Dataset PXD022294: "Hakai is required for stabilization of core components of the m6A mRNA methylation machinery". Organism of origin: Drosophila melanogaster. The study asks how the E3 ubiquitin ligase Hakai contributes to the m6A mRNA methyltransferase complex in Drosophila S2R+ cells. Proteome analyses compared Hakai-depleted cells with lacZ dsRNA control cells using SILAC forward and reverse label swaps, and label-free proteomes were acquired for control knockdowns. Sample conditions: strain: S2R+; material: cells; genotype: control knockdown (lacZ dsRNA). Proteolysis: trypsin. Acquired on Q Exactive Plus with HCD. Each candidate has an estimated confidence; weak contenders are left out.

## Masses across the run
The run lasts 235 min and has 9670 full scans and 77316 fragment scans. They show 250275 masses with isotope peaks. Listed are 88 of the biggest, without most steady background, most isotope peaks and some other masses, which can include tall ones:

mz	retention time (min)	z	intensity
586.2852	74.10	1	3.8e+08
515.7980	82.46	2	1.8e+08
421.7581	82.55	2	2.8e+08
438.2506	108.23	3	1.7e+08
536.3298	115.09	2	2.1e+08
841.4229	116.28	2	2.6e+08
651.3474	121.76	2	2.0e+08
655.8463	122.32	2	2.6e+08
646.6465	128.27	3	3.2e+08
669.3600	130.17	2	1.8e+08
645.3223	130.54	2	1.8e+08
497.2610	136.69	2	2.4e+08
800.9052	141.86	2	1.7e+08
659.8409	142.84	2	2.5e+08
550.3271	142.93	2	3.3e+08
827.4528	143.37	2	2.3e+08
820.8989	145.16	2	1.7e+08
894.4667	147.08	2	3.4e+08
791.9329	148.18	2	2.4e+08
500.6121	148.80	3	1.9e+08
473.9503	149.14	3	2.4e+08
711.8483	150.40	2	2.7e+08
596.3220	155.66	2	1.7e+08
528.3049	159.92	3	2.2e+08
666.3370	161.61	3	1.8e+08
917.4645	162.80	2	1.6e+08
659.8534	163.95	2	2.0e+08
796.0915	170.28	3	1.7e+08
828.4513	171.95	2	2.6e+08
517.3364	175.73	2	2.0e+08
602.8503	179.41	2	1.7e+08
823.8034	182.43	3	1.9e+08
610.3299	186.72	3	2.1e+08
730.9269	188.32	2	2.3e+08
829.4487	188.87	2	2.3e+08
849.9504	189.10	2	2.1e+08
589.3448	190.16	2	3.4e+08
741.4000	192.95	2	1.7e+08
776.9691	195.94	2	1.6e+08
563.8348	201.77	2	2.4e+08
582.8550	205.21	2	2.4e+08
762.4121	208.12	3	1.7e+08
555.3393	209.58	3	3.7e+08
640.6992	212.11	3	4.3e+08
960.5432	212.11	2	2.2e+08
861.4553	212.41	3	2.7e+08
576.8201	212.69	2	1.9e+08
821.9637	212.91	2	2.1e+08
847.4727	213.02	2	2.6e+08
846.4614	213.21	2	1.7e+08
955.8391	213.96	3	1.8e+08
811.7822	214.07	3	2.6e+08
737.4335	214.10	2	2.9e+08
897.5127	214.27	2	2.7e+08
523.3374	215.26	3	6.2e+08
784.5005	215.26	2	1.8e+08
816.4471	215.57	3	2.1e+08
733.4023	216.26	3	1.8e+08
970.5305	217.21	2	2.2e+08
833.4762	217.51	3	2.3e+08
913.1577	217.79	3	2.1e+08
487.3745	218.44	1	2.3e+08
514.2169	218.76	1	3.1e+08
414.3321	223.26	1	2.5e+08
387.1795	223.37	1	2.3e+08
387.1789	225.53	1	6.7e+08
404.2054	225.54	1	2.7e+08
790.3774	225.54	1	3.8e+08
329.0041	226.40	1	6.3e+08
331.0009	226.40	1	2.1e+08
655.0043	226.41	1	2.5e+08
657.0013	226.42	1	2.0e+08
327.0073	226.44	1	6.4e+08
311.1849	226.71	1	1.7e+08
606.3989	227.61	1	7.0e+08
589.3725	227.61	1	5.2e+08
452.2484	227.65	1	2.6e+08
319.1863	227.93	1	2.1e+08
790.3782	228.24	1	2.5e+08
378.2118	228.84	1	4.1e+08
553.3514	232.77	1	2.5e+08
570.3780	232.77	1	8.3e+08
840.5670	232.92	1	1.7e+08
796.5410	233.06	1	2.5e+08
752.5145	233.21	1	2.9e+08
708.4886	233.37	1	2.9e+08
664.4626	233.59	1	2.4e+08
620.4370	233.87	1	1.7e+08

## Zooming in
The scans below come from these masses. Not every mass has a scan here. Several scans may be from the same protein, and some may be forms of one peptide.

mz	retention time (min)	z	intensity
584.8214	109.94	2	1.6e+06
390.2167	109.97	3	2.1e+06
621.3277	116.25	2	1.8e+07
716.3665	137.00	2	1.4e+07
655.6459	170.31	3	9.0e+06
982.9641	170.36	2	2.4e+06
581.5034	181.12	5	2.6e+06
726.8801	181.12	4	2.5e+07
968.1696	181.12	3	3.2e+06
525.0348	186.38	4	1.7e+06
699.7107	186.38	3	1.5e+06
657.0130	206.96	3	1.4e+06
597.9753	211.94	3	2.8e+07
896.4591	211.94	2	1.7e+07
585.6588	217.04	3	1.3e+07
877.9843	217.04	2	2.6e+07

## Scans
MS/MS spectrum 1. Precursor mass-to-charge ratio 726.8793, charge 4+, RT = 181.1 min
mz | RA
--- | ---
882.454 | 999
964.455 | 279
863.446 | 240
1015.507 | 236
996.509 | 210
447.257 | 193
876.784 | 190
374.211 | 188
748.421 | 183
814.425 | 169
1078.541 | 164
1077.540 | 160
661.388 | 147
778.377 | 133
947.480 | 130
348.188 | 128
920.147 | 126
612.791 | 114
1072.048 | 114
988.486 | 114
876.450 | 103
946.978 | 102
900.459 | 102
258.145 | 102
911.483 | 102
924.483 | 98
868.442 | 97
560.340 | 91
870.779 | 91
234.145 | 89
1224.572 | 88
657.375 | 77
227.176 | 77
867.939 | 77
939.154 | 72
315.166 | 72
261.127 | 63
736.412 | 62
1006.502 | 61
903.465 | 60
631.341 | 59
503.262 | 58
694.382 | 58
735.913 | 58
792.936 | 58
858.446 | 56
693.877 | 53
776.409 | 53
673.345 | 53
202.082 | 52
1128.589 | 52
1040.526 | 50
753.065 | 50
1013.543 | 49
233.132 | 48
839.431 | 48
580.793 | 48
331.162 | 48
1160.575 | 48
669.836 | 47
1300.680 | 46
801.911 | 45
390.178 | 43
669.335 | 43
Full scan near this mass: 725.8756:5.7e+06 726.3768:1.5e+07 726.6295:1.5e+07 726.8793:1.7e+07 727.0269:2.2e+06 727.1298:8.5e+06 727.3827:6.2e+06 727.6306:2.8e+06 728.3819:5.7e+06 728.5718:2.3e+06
Interpreted peaks:
- 234.145: y2 +SK
- 348.188: y3 +N
- 447.257: y4 +V
- 560.340: y5 +I
- 661.388: y6 +T
- 748.421: y7 +S
- 911.483: y8 +Y
- 1040.526: y9 +E
- 1300.680: y11 +LF
- 903.465: y15(2+)
- 946.978: y16(2+) +S
- 1015.507: y17(2+) +H
- 1072.048: y18(2+) +I
- 1128.589: y19(2+) +L
- 776.409: y20(3+) +A
- 814.425: y21(3+) +N
- 863.446: y22(3+) +F
- 882.454: y23(3+) +G
- 920.147: y24(3+) +L
- 939.154: y25(3+) +G
- 258.145: b3 +SGL
- 315.166: b4 +G
- 801.911: b15(2+)
- 858.446: b16(2+) +L
- 996.509: b18(2+) +FE
- 331.162: y3-NH3
- 1006.502: y17-H2O(2+)
- 202.082: NS internal
- 227.176: LI internal
- 390.178: GFNA internal
- 947.480: y16(2+) M+1
Candidates, best first:
1) SGLGFNALIHSHRPDLFEYSTIVNSK at M+2 - very strong

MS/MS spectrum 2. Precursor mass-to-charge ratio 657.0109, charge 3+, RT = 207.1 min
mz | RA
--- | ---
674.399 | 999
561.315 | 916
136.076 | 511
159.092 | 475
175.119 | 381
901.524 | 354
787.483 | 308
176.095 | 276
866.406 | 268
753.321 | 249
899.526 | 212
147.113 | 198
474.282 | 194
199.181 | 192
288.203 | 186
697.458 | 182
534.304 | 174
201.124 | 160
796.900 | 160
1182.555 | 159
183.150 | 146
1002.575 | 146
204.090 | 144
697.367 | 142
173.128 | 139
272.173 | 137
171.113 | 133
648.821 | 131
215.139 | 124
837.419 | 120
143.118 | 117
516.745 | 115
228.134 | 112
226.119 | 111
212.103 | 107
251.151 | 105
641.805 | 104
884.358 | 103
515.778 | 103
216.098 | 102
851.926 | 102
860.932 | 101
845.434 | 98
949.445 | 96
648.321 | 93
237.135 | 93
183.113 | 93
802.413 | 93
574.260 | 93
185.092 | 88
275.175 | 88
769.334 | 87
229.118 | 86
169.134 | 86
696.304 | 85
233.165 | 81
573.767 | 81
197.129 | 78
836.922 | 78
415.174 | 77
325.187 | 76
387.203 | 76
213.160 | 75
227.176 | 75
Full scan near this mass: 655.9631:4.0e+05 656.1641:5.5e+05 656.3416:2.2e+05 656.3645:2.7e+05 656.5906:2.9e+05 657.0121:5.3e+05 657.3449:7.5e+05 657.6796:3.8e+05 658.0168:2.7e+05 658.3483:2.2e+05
Interpreted peaks:
- 175.119: y1 +R
- 288.203: y2 +I
- 474.282: y3 +W
- 561.315: y4 +S
- 674.399: y5 +L
- 787.483: y6 +L
- 901.524: y7 +N
- 1002.575: y8 +T
- 696.304: b5
- 753.321: b6 +G
- 866.406: b7 +L
- 1182.555: b10 +TTN
- 648.321: b11(2+) +L
- 802.413: b7-CH4SO
- 949.445: b8-H2O
- 143.118: GL-CO internal
- 171.113: GL internal
- 173.128: LS-CO internal
- 183.113: LS-H2O internal
- 197.129: LT-H2O internal
- 199.181: LL-CO internal
- 201.124: LS internal
- 215.139: LT internal
- 216.098: TN internal
- 227.176: LL internal
- 228.134: NL internal
- 387.203: LSW internal
- 136.076: Imm-Y
- 159.092: Imm-W
- 648.821: b11(2+) M+1
Candidates, best first:
1) KM[Oxidation]QYEGLTTNLLSWIR - very strong

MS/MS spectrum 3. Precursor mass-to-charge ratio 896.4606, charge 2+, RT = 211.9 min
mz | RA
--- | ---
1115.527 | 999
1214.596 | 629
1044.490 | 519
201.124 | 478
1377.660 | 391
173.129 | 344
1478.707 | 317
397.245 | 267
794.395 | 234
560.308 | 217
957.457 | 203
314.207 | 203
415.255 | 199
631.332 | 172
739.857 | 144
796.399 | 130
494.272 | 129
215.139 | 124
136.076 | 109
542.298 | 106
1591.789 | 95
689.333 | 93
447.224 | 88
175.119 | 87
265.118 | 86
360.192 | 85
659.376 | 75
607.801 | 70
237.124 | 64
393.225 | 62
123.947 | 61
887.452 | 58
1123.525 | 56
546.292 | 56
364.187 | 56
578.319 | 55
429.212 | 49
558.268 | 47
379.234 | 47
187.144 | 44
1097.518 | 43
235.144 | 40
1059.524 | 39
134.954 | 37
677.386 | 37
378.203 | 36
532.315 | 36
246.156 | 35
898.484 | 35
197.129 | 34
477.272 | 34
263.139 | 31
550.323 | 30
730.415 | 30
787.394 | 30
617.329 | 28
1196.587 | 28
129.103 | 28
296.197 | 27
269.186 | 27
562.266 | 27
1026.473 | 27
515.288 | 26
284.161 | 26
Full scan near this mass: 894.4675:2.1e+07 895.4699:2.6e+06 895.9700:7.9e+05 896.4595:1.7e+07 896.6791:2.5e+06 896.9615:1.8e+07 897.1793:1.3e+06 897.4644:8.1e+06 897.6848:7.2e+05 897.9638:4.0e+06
Interpreted peaks:
- 175.119: y1 +R
- 246.156: y2 +A
- 393.225: y3 +F
- 494.272: y4 +T
- 631.332: y5 +H
- 794.395: y6 +Y
- 957.457: y7 +Y
- 1044.490: y8 +S
- 1115.527: y9 +A
- 558.268: y9(2+)
- 1214.596: y10 +V
- 607.801: y10(2+)
- 1377.660: y11 +Y
- 689.333: y11(2+)
- 1478.707: y12 +T
- 739.857: y12(2+)
- 1591.789: y13 +L
- 796.399: y13(2+)
- 201.124: b2 +SI
- 314.207: b3 +L
- 415.255: b4 +T
- 578.319: b5 +Y
- 677.386: b6 +V
- 1026.473: y8-H2O
- 1097.518: y9-H2O
- 1196.587: y10-H2O
- 787.394: y13-H2O(2+)
- 296.197: b3-H2O
- 397.245: b4-H2O
- 560.308: b5-H2O
- 659.376: b6-H2O
- 730.415: b7-H2O
- 173.129: a2
- 550.323: a5
- 887.452: prec-H2O(2+)
- 187.144: LT-CO internal
- 197.129: LT-H2O internal
- 215.139: LT internal
- 235.144: YV-CO internal
- 237.124: TY-CO internal
- 263.139: YV internal
- 265.118: TY internal
- 360.192: LTY-H2O internal
- 364.187: TYV internal
- 378.203: LTY internal
- 477.272: LTYV internal
- 136.076: Imm-Y
Candidates, best first:
1) SILTYVASYYHTFAR - very strong

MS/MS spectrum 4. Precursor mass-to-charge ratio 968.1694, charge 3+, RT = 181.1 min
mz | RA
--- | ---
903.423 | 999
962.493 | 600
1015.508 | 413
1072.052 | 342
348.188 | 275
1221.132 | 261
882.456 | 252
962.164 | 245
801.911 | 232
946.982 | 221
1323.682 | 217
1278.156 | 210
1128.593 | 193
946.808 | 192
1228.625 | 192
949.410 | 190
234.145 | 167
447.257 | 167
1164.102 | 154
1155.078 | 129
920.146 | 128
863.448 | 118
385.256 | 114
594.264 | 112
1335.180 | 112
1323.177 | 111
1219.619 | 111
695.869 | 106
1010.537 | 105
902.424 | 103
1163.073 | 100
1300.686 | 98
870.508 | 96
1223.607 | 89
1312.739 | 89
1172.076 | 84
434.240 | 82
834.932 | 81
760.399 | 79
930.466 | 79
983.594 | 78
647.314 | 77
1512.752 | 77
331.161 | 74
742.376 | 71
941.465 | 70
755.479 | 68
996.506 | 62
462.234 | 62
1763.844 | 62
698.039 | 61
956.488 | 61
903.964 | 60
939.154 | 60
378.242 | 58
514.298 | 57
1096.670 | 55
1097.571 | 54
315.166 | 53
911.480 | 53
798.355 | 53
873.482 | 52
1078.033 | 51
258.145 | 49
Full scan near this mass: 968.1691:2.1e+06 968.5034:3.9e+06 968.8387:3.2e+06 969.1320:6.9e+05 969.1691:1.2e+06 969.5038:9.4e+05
Interpreted peaks:
- 234.145: y2 +SK
- 348.188: y3 +N
- 447.257: y4 +V
- 911.480: y8
- 1300.686: y11 +LFE
- 1512.752: y13 +PD
- 834.932: y14(2+) +R
- 946.982: y16(2+) +SH
- 1015.508: y17(2+) +H
- 1072.052: y18(2+) +I
- 1128.593: y19(2+) +L
- 1164.102: y20(2+) +A
- 1221.132: y21(2+) +N
- 1323.177: y23(2+) +GF
- 882.456: y23(3+)
- 920.146: y24(3+) +L
- 939.154: y25(3+) +G
- 258.145: b3 +SGL
- 315.166: b4 +G
- 462.234: b5 +F
- 647.314: b7 +NA
- 760.399: b8 +L
- 873.482: b9 +I
- 1010.537: b10 +H
- 1097.571: b11 +S
- 695.869: b13(2+) +HR
- 801.911: b15(2+) +PD
- 996.506: b18(2+) +LFE
- 1078.033: b19(2+) +Y
- 1172.076: b21(2+) +ST
- 1228.625: b22(2+) +I
- 1278.156: b23(2+) +V
- 1335.180: b24(2+) +N
- 331.161: y3-NH3
- 1163.073: b21-H2O(2+)
- 1219.619: b22-H2O(2+)
- 434.240: a5
- 962.164: prec-H2O(3+)
- 962.493: prec-NH3(3+)
- 1323.682: y23(2+) M+1
Candidates, best first:
1) SGLGFNALIHSHRPDLFEYSTIVNSK - very strong
Another precursor seems to contribute: DNNLHGFSGQTM[Oxidation]NSASELIDKLEPIR (3+), giving y3 385.256, y4 514.298, b5 594.264, y6 755.479, b7 798.355, y7 870.508, y8 983.594, y9 1096.670, y11 1312.739

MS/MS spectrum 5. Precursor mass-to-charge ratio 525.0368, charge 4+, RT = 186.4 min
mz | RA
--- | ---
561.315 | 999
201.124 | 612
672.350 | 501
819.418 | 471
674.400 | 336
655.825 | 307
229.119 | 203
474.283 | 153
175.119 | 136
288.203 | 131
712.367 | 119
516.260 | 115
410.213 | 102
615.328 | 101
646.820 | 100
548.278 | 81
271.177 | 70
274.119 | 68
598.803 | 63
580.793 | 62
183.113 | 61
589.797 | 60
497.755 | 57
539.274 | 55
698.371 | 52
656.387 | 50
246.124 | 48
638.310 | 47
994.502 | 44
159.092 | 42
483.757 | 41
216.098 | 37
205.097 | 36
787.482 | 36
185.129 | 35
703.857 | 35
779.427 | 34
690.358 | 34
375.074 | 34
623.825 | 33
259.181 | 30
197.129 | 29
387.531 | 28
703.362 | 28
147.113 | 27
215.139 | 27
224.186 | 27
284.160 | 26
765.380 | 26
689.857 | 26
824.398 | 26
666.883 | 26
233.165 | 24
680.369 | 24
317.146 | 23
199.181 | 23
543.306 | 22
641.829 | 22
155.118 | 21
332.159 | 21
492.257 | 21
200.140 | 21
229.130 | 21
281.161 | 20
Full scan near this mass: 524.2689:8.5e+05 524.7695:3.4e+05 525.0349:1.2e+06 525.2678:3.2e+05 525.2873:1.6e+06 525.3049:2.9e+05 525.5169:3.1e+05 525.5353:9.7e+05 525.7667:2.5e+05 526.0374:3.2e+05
Against scan 2, this peptide measures about 128.11 Da heavier. The peaks in common include that scan's y1, y2, y3, y4, y5 and y6. Moved by the same mass, divided by the ion's charge: scan 2's b5 to 824.398 (b6 here), b7 to 994.502 (b8 here), b11(2+) to 712.367 (b12(2+) here).
Interpreted peaks:
- 175.119: y1 +R
- 288.203: y2 +I
- 474.283: y3 +W
- 561.315: y4 +S
- 281.161: y4(2+)
- 674.400: y5 +L
- 787.482: y6 +L
- 824.398: b6
- 994.502: b8 +GL
- 497.755: b8(2+)
- 548.278: b9(2+) +T
- 598.803: b10(2+) +T
- 655.825: b11(2+) +N
- 712.367: b12(2+) +L
- 271.177: y2-NH3
- 229.130: y3-NH3(2+)
- 543.306: y4-H2O
- 656.387: y5-H2O
- 539.274: b9-H2O(2+)
- 589.797: b10-H2O(2+)
- 646.820: b11-H2O(2+)
- 703.362: b12-H2O(2+)
- 703.857: b12-NH3(2+)
- 183.113: LS-H2O internal
- 197.129: LT-H2O internal
- 201.124: LS internal
- 215.139: LT internal
- 216.098: TN internal
- 246.124: SW-CO internal
- 274.119: SW internal
- 317.146: TTN internal
- 159.092: Imm-W
Candidates, best first:
1) KKM[Oxidation]QYEGLTTNLLSWIR - very strong

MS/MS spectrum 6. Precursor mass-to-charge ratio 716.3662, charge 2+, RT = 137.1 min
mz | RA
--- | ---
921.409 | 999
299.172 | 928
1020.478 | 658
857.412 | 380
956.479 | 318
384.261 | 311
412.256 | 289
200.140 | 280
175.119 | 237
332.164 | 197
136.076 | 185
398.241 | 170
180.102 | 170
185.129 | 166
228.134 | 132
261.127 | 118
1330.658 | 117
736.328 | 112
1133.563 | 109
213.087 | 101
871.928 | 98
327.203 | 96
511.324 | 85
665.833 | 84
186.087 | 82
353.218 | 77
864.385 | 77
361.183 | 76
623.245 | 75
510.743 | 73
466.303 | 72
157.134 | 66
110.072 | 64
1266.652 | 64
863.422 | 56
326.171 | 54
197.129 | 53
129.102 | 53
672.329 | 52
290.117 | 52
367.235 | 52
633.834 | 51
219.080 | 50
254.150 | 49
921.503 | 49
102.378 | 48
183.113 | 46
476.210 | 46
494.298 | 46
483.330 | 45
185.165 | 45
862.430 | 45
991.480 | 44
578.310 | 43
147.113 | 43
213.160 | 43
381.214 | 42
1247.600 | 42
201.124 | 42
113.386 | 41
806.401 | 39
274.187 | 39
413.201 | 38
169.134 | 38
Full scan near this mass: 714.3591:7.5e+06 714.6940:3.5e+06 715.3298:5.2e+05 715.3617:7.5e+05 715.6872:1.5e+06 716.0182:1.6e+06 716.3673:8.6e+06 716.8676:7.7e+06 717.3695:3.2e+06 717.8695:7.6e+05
Interpreted peaks:
- 175.119: y1 +R
- 361.183: y3 +AD
- 476.210: y4 +D
- 623.245: y5 +M[Oxidation]
- 736.328: y6 +L
- 864.385: y7 +Q
- 921.409: y8 +G
- 1020.478: y9 +V
- 510.743: y9(2+)
- 1133.563: y10 +I
- 1247.600: y11 +N
- 185.129: b2 +IA
- 299.172: b3 +N
- 412.256: b4 +I
- 511.324: b5 +V
- 672.329: y6-CH4SO
- 857.412: y8-CH4SO
- 956.479: y9-CH4SO
- 494.298: b5-NH3
- 157.134: a2
- 384.261: a4
- 483.330: a5
- 185.165: IV-CO internal
- 186.087: AN internal
- 200.140: NI-CO internal
- 213.160: IV internal
- 228.134: NI internal
- 327.203: NIV internal
- 398.241: ANIV internal
Candidates, best first:
1) IANIVGQLM[Oxidation]DADR - very strong
Another precursor seems to contribute: LM[Oxidation]AAPDLSPELQM[Oxidation]QYHIR (3+), giving b2 261.127, b3 332.164, y6 863.422, y7 991.480, y10 1330.658

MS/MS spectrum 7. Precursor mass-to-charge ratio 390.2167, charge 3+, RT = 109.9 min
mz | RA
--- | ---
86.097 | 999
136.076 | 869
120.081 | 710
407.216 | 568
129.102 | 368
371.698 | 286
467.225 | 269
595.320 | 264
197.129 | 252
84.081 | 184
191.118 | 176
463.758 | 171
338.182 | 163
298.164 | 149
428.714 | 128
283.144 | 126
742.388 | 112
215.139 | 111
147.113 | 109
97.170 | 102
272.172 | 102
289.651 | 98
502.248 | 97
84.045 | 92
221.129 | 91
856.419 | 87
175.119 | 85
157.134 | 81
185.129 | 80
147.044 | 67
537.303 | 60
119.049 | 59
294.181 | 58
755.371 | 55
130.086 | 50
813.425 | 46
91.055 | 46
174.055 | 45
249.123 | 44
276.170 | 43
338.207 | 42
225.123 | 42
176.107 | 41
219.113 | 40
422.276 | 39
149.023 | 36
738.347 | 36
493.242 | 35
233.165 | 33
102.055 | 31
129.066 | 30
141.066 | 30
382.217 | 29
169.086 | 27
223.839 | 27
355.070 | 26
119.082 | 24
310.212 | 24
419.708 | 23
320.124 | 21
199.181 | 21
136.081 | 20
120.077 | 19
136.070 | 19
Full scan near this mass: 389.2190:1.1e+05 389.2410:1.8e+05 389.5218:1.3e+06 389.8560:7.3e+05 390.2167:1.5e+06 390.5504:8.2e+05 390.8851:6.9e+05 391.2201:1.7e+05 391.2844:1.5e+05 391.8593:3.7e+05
Interpreted peaks:
- 175.119: y1 +R
- 338.182: y2 +Y
- 467.225: y3 +E
- 595.320: y4 +K
- 298.164: y4(2+)
- 742.388: y5 +F
- 371.698: y5(2+)
- 813.425: y6 +A
- 407.216: y6(2+)
- 463.758: y7(2+) +L
- 289.651: y4-NH3(2+)
- 225.123: b2-H2O
- 338.207: b3-H2O
- 102.055: a1
- 215.139: a2
- 157.134: LA-CO internal
- 185.129: LA internal
- 191.118: AF-CO internal
- 219.113: AF internal
- 276.170: FK internal
- 84.045: Imm-E-H2O
- 84.081: Imm-K-NH3
- 86.097: Imm-L/I
- 120.081: Imm-F
- 136.076: Imm-Y
Candidates, best first:
1) ELLAFKEYR - very strong

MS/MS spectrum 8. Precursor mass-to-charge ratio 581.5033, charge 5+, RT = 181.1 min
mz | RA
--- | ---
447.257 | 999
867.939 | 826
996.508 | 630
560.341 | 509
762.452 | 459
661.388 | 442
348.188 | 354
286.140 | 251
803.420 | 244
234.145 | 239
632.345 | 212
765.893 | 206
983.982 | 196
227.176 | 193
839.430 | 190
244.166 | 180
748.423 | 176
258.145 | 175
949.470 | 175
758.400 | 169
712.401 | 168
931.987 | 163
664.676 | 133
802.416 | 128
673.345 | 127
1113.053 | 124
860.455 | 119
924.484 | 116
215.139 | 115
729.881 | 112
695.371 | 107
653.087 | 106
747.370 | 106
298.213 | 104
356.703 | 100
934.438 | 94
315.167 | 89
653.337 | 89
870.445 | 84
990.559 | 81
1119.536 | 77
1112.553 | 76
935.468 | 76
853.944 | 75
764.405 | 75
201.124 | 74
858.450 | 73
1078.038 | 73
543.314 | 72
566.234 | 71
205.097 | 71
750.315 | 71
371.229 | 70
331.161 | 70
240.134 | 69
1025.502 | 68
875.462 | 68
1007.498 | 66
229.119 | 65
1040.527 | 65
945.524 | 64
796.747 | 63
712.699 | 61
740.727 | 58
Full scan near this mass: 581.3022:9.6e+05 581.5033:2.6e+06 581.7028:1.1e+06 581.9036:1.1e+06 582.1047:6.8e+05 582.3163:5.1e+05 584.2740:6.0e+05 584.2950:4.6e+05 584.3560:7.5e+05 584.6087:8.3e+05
Interpreted peaks:
- 234.145: y2 +SK
- 348.188: y3 +N
- 447.257: y4 +V
- 560.341: y5 +I
- 661.388: y6 +T
- 748.423: y7 +S
- 1040.527: y9 +EY
- 258.145: b3 +SGL
- 315.167: b4 +G
- 858.450: b16(2+)
- 931.987: b17(2+) +F
- 996.508: b18(2+) +E
- 664.676: b18(3+)
- 1078.038: b19(2+) +Y
- 331.161: y3-NH3
- 543.314: y5-NH3
- 240.134: b3-H2O
- 1112.553: b20-H2O(2+)
- 1113.053: b20-NH3(2+)
- 201.124: DL-CO internal
- 205.097: GF internal
- 215.139: TI internal
- 227.176: LI internal
- 229.119: DL internal
- 298.213: ALI internal
Candidates, best first:
1) SGLGFNALIHSHRPDLFEYSTIVNSK at M+1 - strong

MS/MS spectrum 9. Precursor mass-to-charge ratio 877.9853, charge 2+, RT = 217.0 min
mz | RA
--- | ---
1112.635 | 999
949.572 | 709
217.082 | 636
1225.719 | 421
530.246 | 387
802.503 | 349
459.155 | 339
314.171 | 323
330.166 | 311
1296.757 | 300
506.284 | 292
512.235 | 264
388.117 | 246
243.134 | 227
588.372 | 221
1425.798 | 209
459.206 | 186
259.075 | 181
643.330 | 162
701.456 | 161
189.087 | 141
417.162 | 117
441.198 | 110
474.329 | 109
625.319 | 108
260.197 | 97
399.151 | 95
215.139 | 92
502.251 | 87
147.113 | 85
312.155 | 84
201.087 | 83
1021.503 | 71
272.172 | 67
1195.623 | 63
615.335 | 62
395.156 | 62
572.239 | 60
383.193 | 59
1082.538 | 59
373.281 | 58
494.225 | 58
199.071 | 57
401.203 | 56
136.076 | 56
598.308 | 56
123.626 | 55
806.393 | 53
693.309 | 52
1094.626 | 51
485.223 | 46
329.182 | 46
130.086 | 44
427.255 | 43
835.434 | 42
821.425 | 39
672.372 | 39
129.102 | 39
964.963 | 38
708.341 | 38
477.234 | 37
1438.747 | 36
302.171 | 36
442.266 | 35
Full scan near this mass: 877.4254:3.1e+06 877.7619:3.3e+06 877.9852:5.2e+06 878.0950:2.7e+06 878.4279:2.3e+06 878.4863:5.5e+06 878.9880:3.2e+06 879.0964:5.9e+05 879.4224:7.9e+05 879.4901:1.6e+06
Interpreted peaks:
- 147.113: y1 +K
- 260.197: y2 +L
- 373.281: y3 +L
- 474.329: y4 +T
- 588.372: y5 +N
- 701.456: y6 +I
- 802.503: y7 +T
- 949.572: y8 +F
- 1112.635: y9 +Y
- 1225.719: y10 +L
- 1296.757: y11 +A
- 1425.798: y12 +E
- 217.082: b2 +SE
- 330.166: b3 +I
- 459.206: b4 +E
- 530.246: b5 +A
- 643.330: b6 +L
- 806.393: b7 +Y
- 129.102: y1-H2O
- 130.086: y1-NH3
- 1094.626: y9-H2O
- 199.071: b2-H2O
- 312.155: b3-H2O
- 441.198: b4-H2O
- 512.235: b5-H2O
- 625.319: b6-H2O
- 189.087: a2
- 302.171: a3
- 502.251: a5
- 615.335: a6
- 201.087: EA internal
- 215.139: TI internal
- 243.134: EI internal
- 314.171: IEA internal
- 329.182: TIN internal
- 427.255: IEAL internal
- 442.266: INTL internal
- 477.234: EALY internal
- 136.076: Imm-Y
Candidates, best first:
1) SEIEALYFTINTLLK - very strong

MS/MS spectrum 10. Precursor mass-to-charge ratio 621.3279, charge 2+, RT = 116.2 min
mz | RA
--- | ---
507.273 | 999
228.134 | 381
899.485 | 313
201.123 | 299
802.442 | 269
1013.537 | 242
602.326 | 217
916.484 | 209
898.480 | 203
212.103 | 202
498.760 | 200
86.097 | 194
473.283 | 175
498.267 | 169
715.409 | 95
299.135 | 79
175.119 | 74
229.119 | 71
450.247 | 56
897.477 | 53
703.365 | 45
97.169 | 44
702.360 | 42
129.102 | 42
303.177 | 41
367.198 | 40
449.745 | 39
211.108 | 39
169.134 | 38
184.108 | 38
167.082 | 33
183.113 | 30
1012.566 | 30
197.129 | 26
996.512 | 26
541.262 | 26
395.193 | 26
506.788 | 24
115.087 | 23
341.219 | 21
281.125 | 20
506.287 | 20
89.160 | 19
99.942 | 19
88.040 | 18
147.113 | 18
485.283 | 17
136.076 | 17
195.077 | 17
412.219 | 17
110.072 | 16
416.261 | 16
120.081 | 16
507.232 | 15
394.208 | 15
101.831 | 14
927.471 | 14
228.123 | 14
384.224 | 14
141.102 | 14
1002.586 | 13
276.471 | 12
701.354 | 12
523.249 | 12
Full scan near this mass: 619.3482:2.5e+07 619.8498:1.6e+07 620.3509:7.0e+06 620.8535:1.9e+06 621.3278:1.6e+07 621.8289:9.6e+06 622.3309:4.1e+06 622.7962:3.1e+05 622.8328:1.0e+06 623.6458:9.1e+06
Interpreted peaks:
- 175.119: y1 +R
- 303.177: y2 +Q
- 416.261: y3 +I
- 473.283: y4 +G
- 602.326: y5 +E
- 715.409: y6 +L
- 802.442: y7 +S
- 916.484: y8 +N
- 1013.537: y9 +P
- 507.273: y9(2+)
- 229.119: b2 +DL
- 898.480: y8-H2O
- 449.745: y8-H2O(2+)
- 996.512: y9-NH3
- 498.267: y9-H2O(2+)
- 498.760: y9-NH3(2+)
- 211.108: b2-H2O
- 88.040: a1
- 201.123: a2
- 184.108: PN-CO internal
- 212.103: PN internal
- 281.125: PNS-H2O internal
- 299.135: PNS internal
- 412.219: LPNS internal
- 541.262: PNSLE internal
- 86.097: Imm-L/I
Candidates, best first:
1) DLPNSLEGIQR - very strong

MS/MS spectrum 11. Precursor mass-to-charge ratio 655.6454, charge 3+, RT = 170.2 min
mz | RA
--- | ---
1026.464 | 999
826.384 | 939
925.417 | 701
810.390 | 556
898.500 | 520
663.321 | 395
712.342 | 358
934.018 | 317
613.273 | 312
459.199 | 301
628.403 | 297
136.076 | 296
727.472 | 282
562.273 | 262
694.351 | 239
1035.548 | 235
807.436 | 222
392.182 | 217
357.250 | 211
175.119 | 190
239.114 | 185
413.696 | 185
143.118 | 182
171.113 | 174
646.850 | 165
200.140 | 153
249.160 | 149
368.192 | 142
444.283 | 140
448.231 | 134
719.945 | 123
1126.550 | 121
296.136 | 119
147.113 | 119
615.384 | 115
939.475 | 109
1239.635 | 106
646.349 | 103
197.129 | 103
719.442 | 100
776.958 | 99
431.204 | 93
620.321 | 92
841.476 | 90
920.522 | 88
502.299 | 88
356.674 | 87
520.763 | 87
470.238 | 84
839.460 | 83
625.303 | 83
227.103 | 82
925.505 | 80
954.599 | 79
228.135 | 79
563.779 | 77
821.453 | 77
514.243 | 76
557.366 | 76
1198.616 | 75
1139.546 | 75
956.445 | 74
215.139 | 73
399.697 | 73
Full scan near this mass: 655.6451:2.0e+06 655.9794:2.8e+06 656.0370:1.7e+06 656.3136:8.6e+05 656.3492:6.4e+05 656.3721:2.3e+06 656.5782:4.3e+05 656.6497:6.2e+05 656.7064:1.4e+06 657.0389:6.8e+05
Interpreted peaks:
- 175.119: y1 +R
- 448.231: y3 +SW
- 562.273: y4 +N
- 663.321: y5 +T
- 810.390: y6 +F
- 925.417: y7 +D
- 1026.464: y8 +T
- 1139.546: y9 +I
- 239.114: b2 +TH
- 296.136: b3 +G
- 459.199: b4 +Y
- 613.273: b6 +PG
- 712.342: b7 +V
- 356.674: b7(2+)
- 826.384: b8 +N
- 413.696: b8(2+)
- 939.475: b9 +I
- 470.238: b9(2+)
- 520.763: b10(2+) +T
- 431.204: y3-NH3
- 197.129: IT-H2O internal
- 200.140: NI-CO internal
- 215.139: IT internal
- 228.135: NI internal
- 368.192: PGVN internal
- 136.076: Imm-Y
Candidates, best first:
1) THGYPGVNITDFTNSWR - very strong
Another precursor seems to contribute: VANEDVRDINLVAISPLK (3+), giving y1 147.113, b2 171.113, y3 357.250, y4 444.283, y5 557.366, y6 628.403, y7 727.472, y9 954.599, b10 1126.550, b11 1239.635

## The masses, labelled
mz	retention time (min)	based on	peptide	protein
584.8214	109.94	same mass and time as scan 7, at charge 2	ELLAFKEYR	kst
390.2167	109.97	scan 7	ELLAFKEYR	kst
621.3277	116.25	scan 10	DLPNSLEGIQR	kst
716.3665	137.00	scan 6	IANIVGQLM[Oxidation]DADR	kst
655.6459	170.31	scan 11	THGYPGVNITDFTNSWR	kst
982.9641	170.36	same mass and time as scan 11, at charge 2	THGYPGVNITDFTNSWR	kst
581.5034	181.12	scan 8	SGLGFNALIHSHRPDLFEYSTIVNSK at M+1	kst
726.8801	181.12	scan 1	SGLGFNALIHSHRPDLFEYSTIVNSK at M+2	kst
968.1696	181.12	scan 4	SGLGFNALIHSHRPDLFEYSTIVNSK	kst
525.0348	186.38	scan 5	KKM[Oxidation]QYEGLTTNLLSWIR	kst
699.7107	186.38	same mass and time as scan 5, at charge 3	KKM[Oxidation]QYEGLTTNLLSWIR	kst
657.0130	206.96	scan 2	KM[Oxidation]QYEGLTTNLLSWIR	kst
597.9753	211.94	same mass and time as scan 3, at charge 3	SILTYVASYYHTFAR	kst
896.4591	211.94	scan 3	SILTYVASYYHTFAR	kst
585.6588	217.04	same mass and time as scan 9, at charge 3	SEIEALYFTINTLLK	kst
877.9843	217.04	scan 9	SEIEALYFTINTLLK	kst

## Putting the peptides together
- Scans 1, 2, 3, 4, 5, 6, 7, 8, 9, 10 and 11: 9 peptides of Karst, isoform E (kst, A8JNJ6). These scans cover residues 210-252, 290-304, 315-344, 354-373 and 385-399 of its 4337 residues.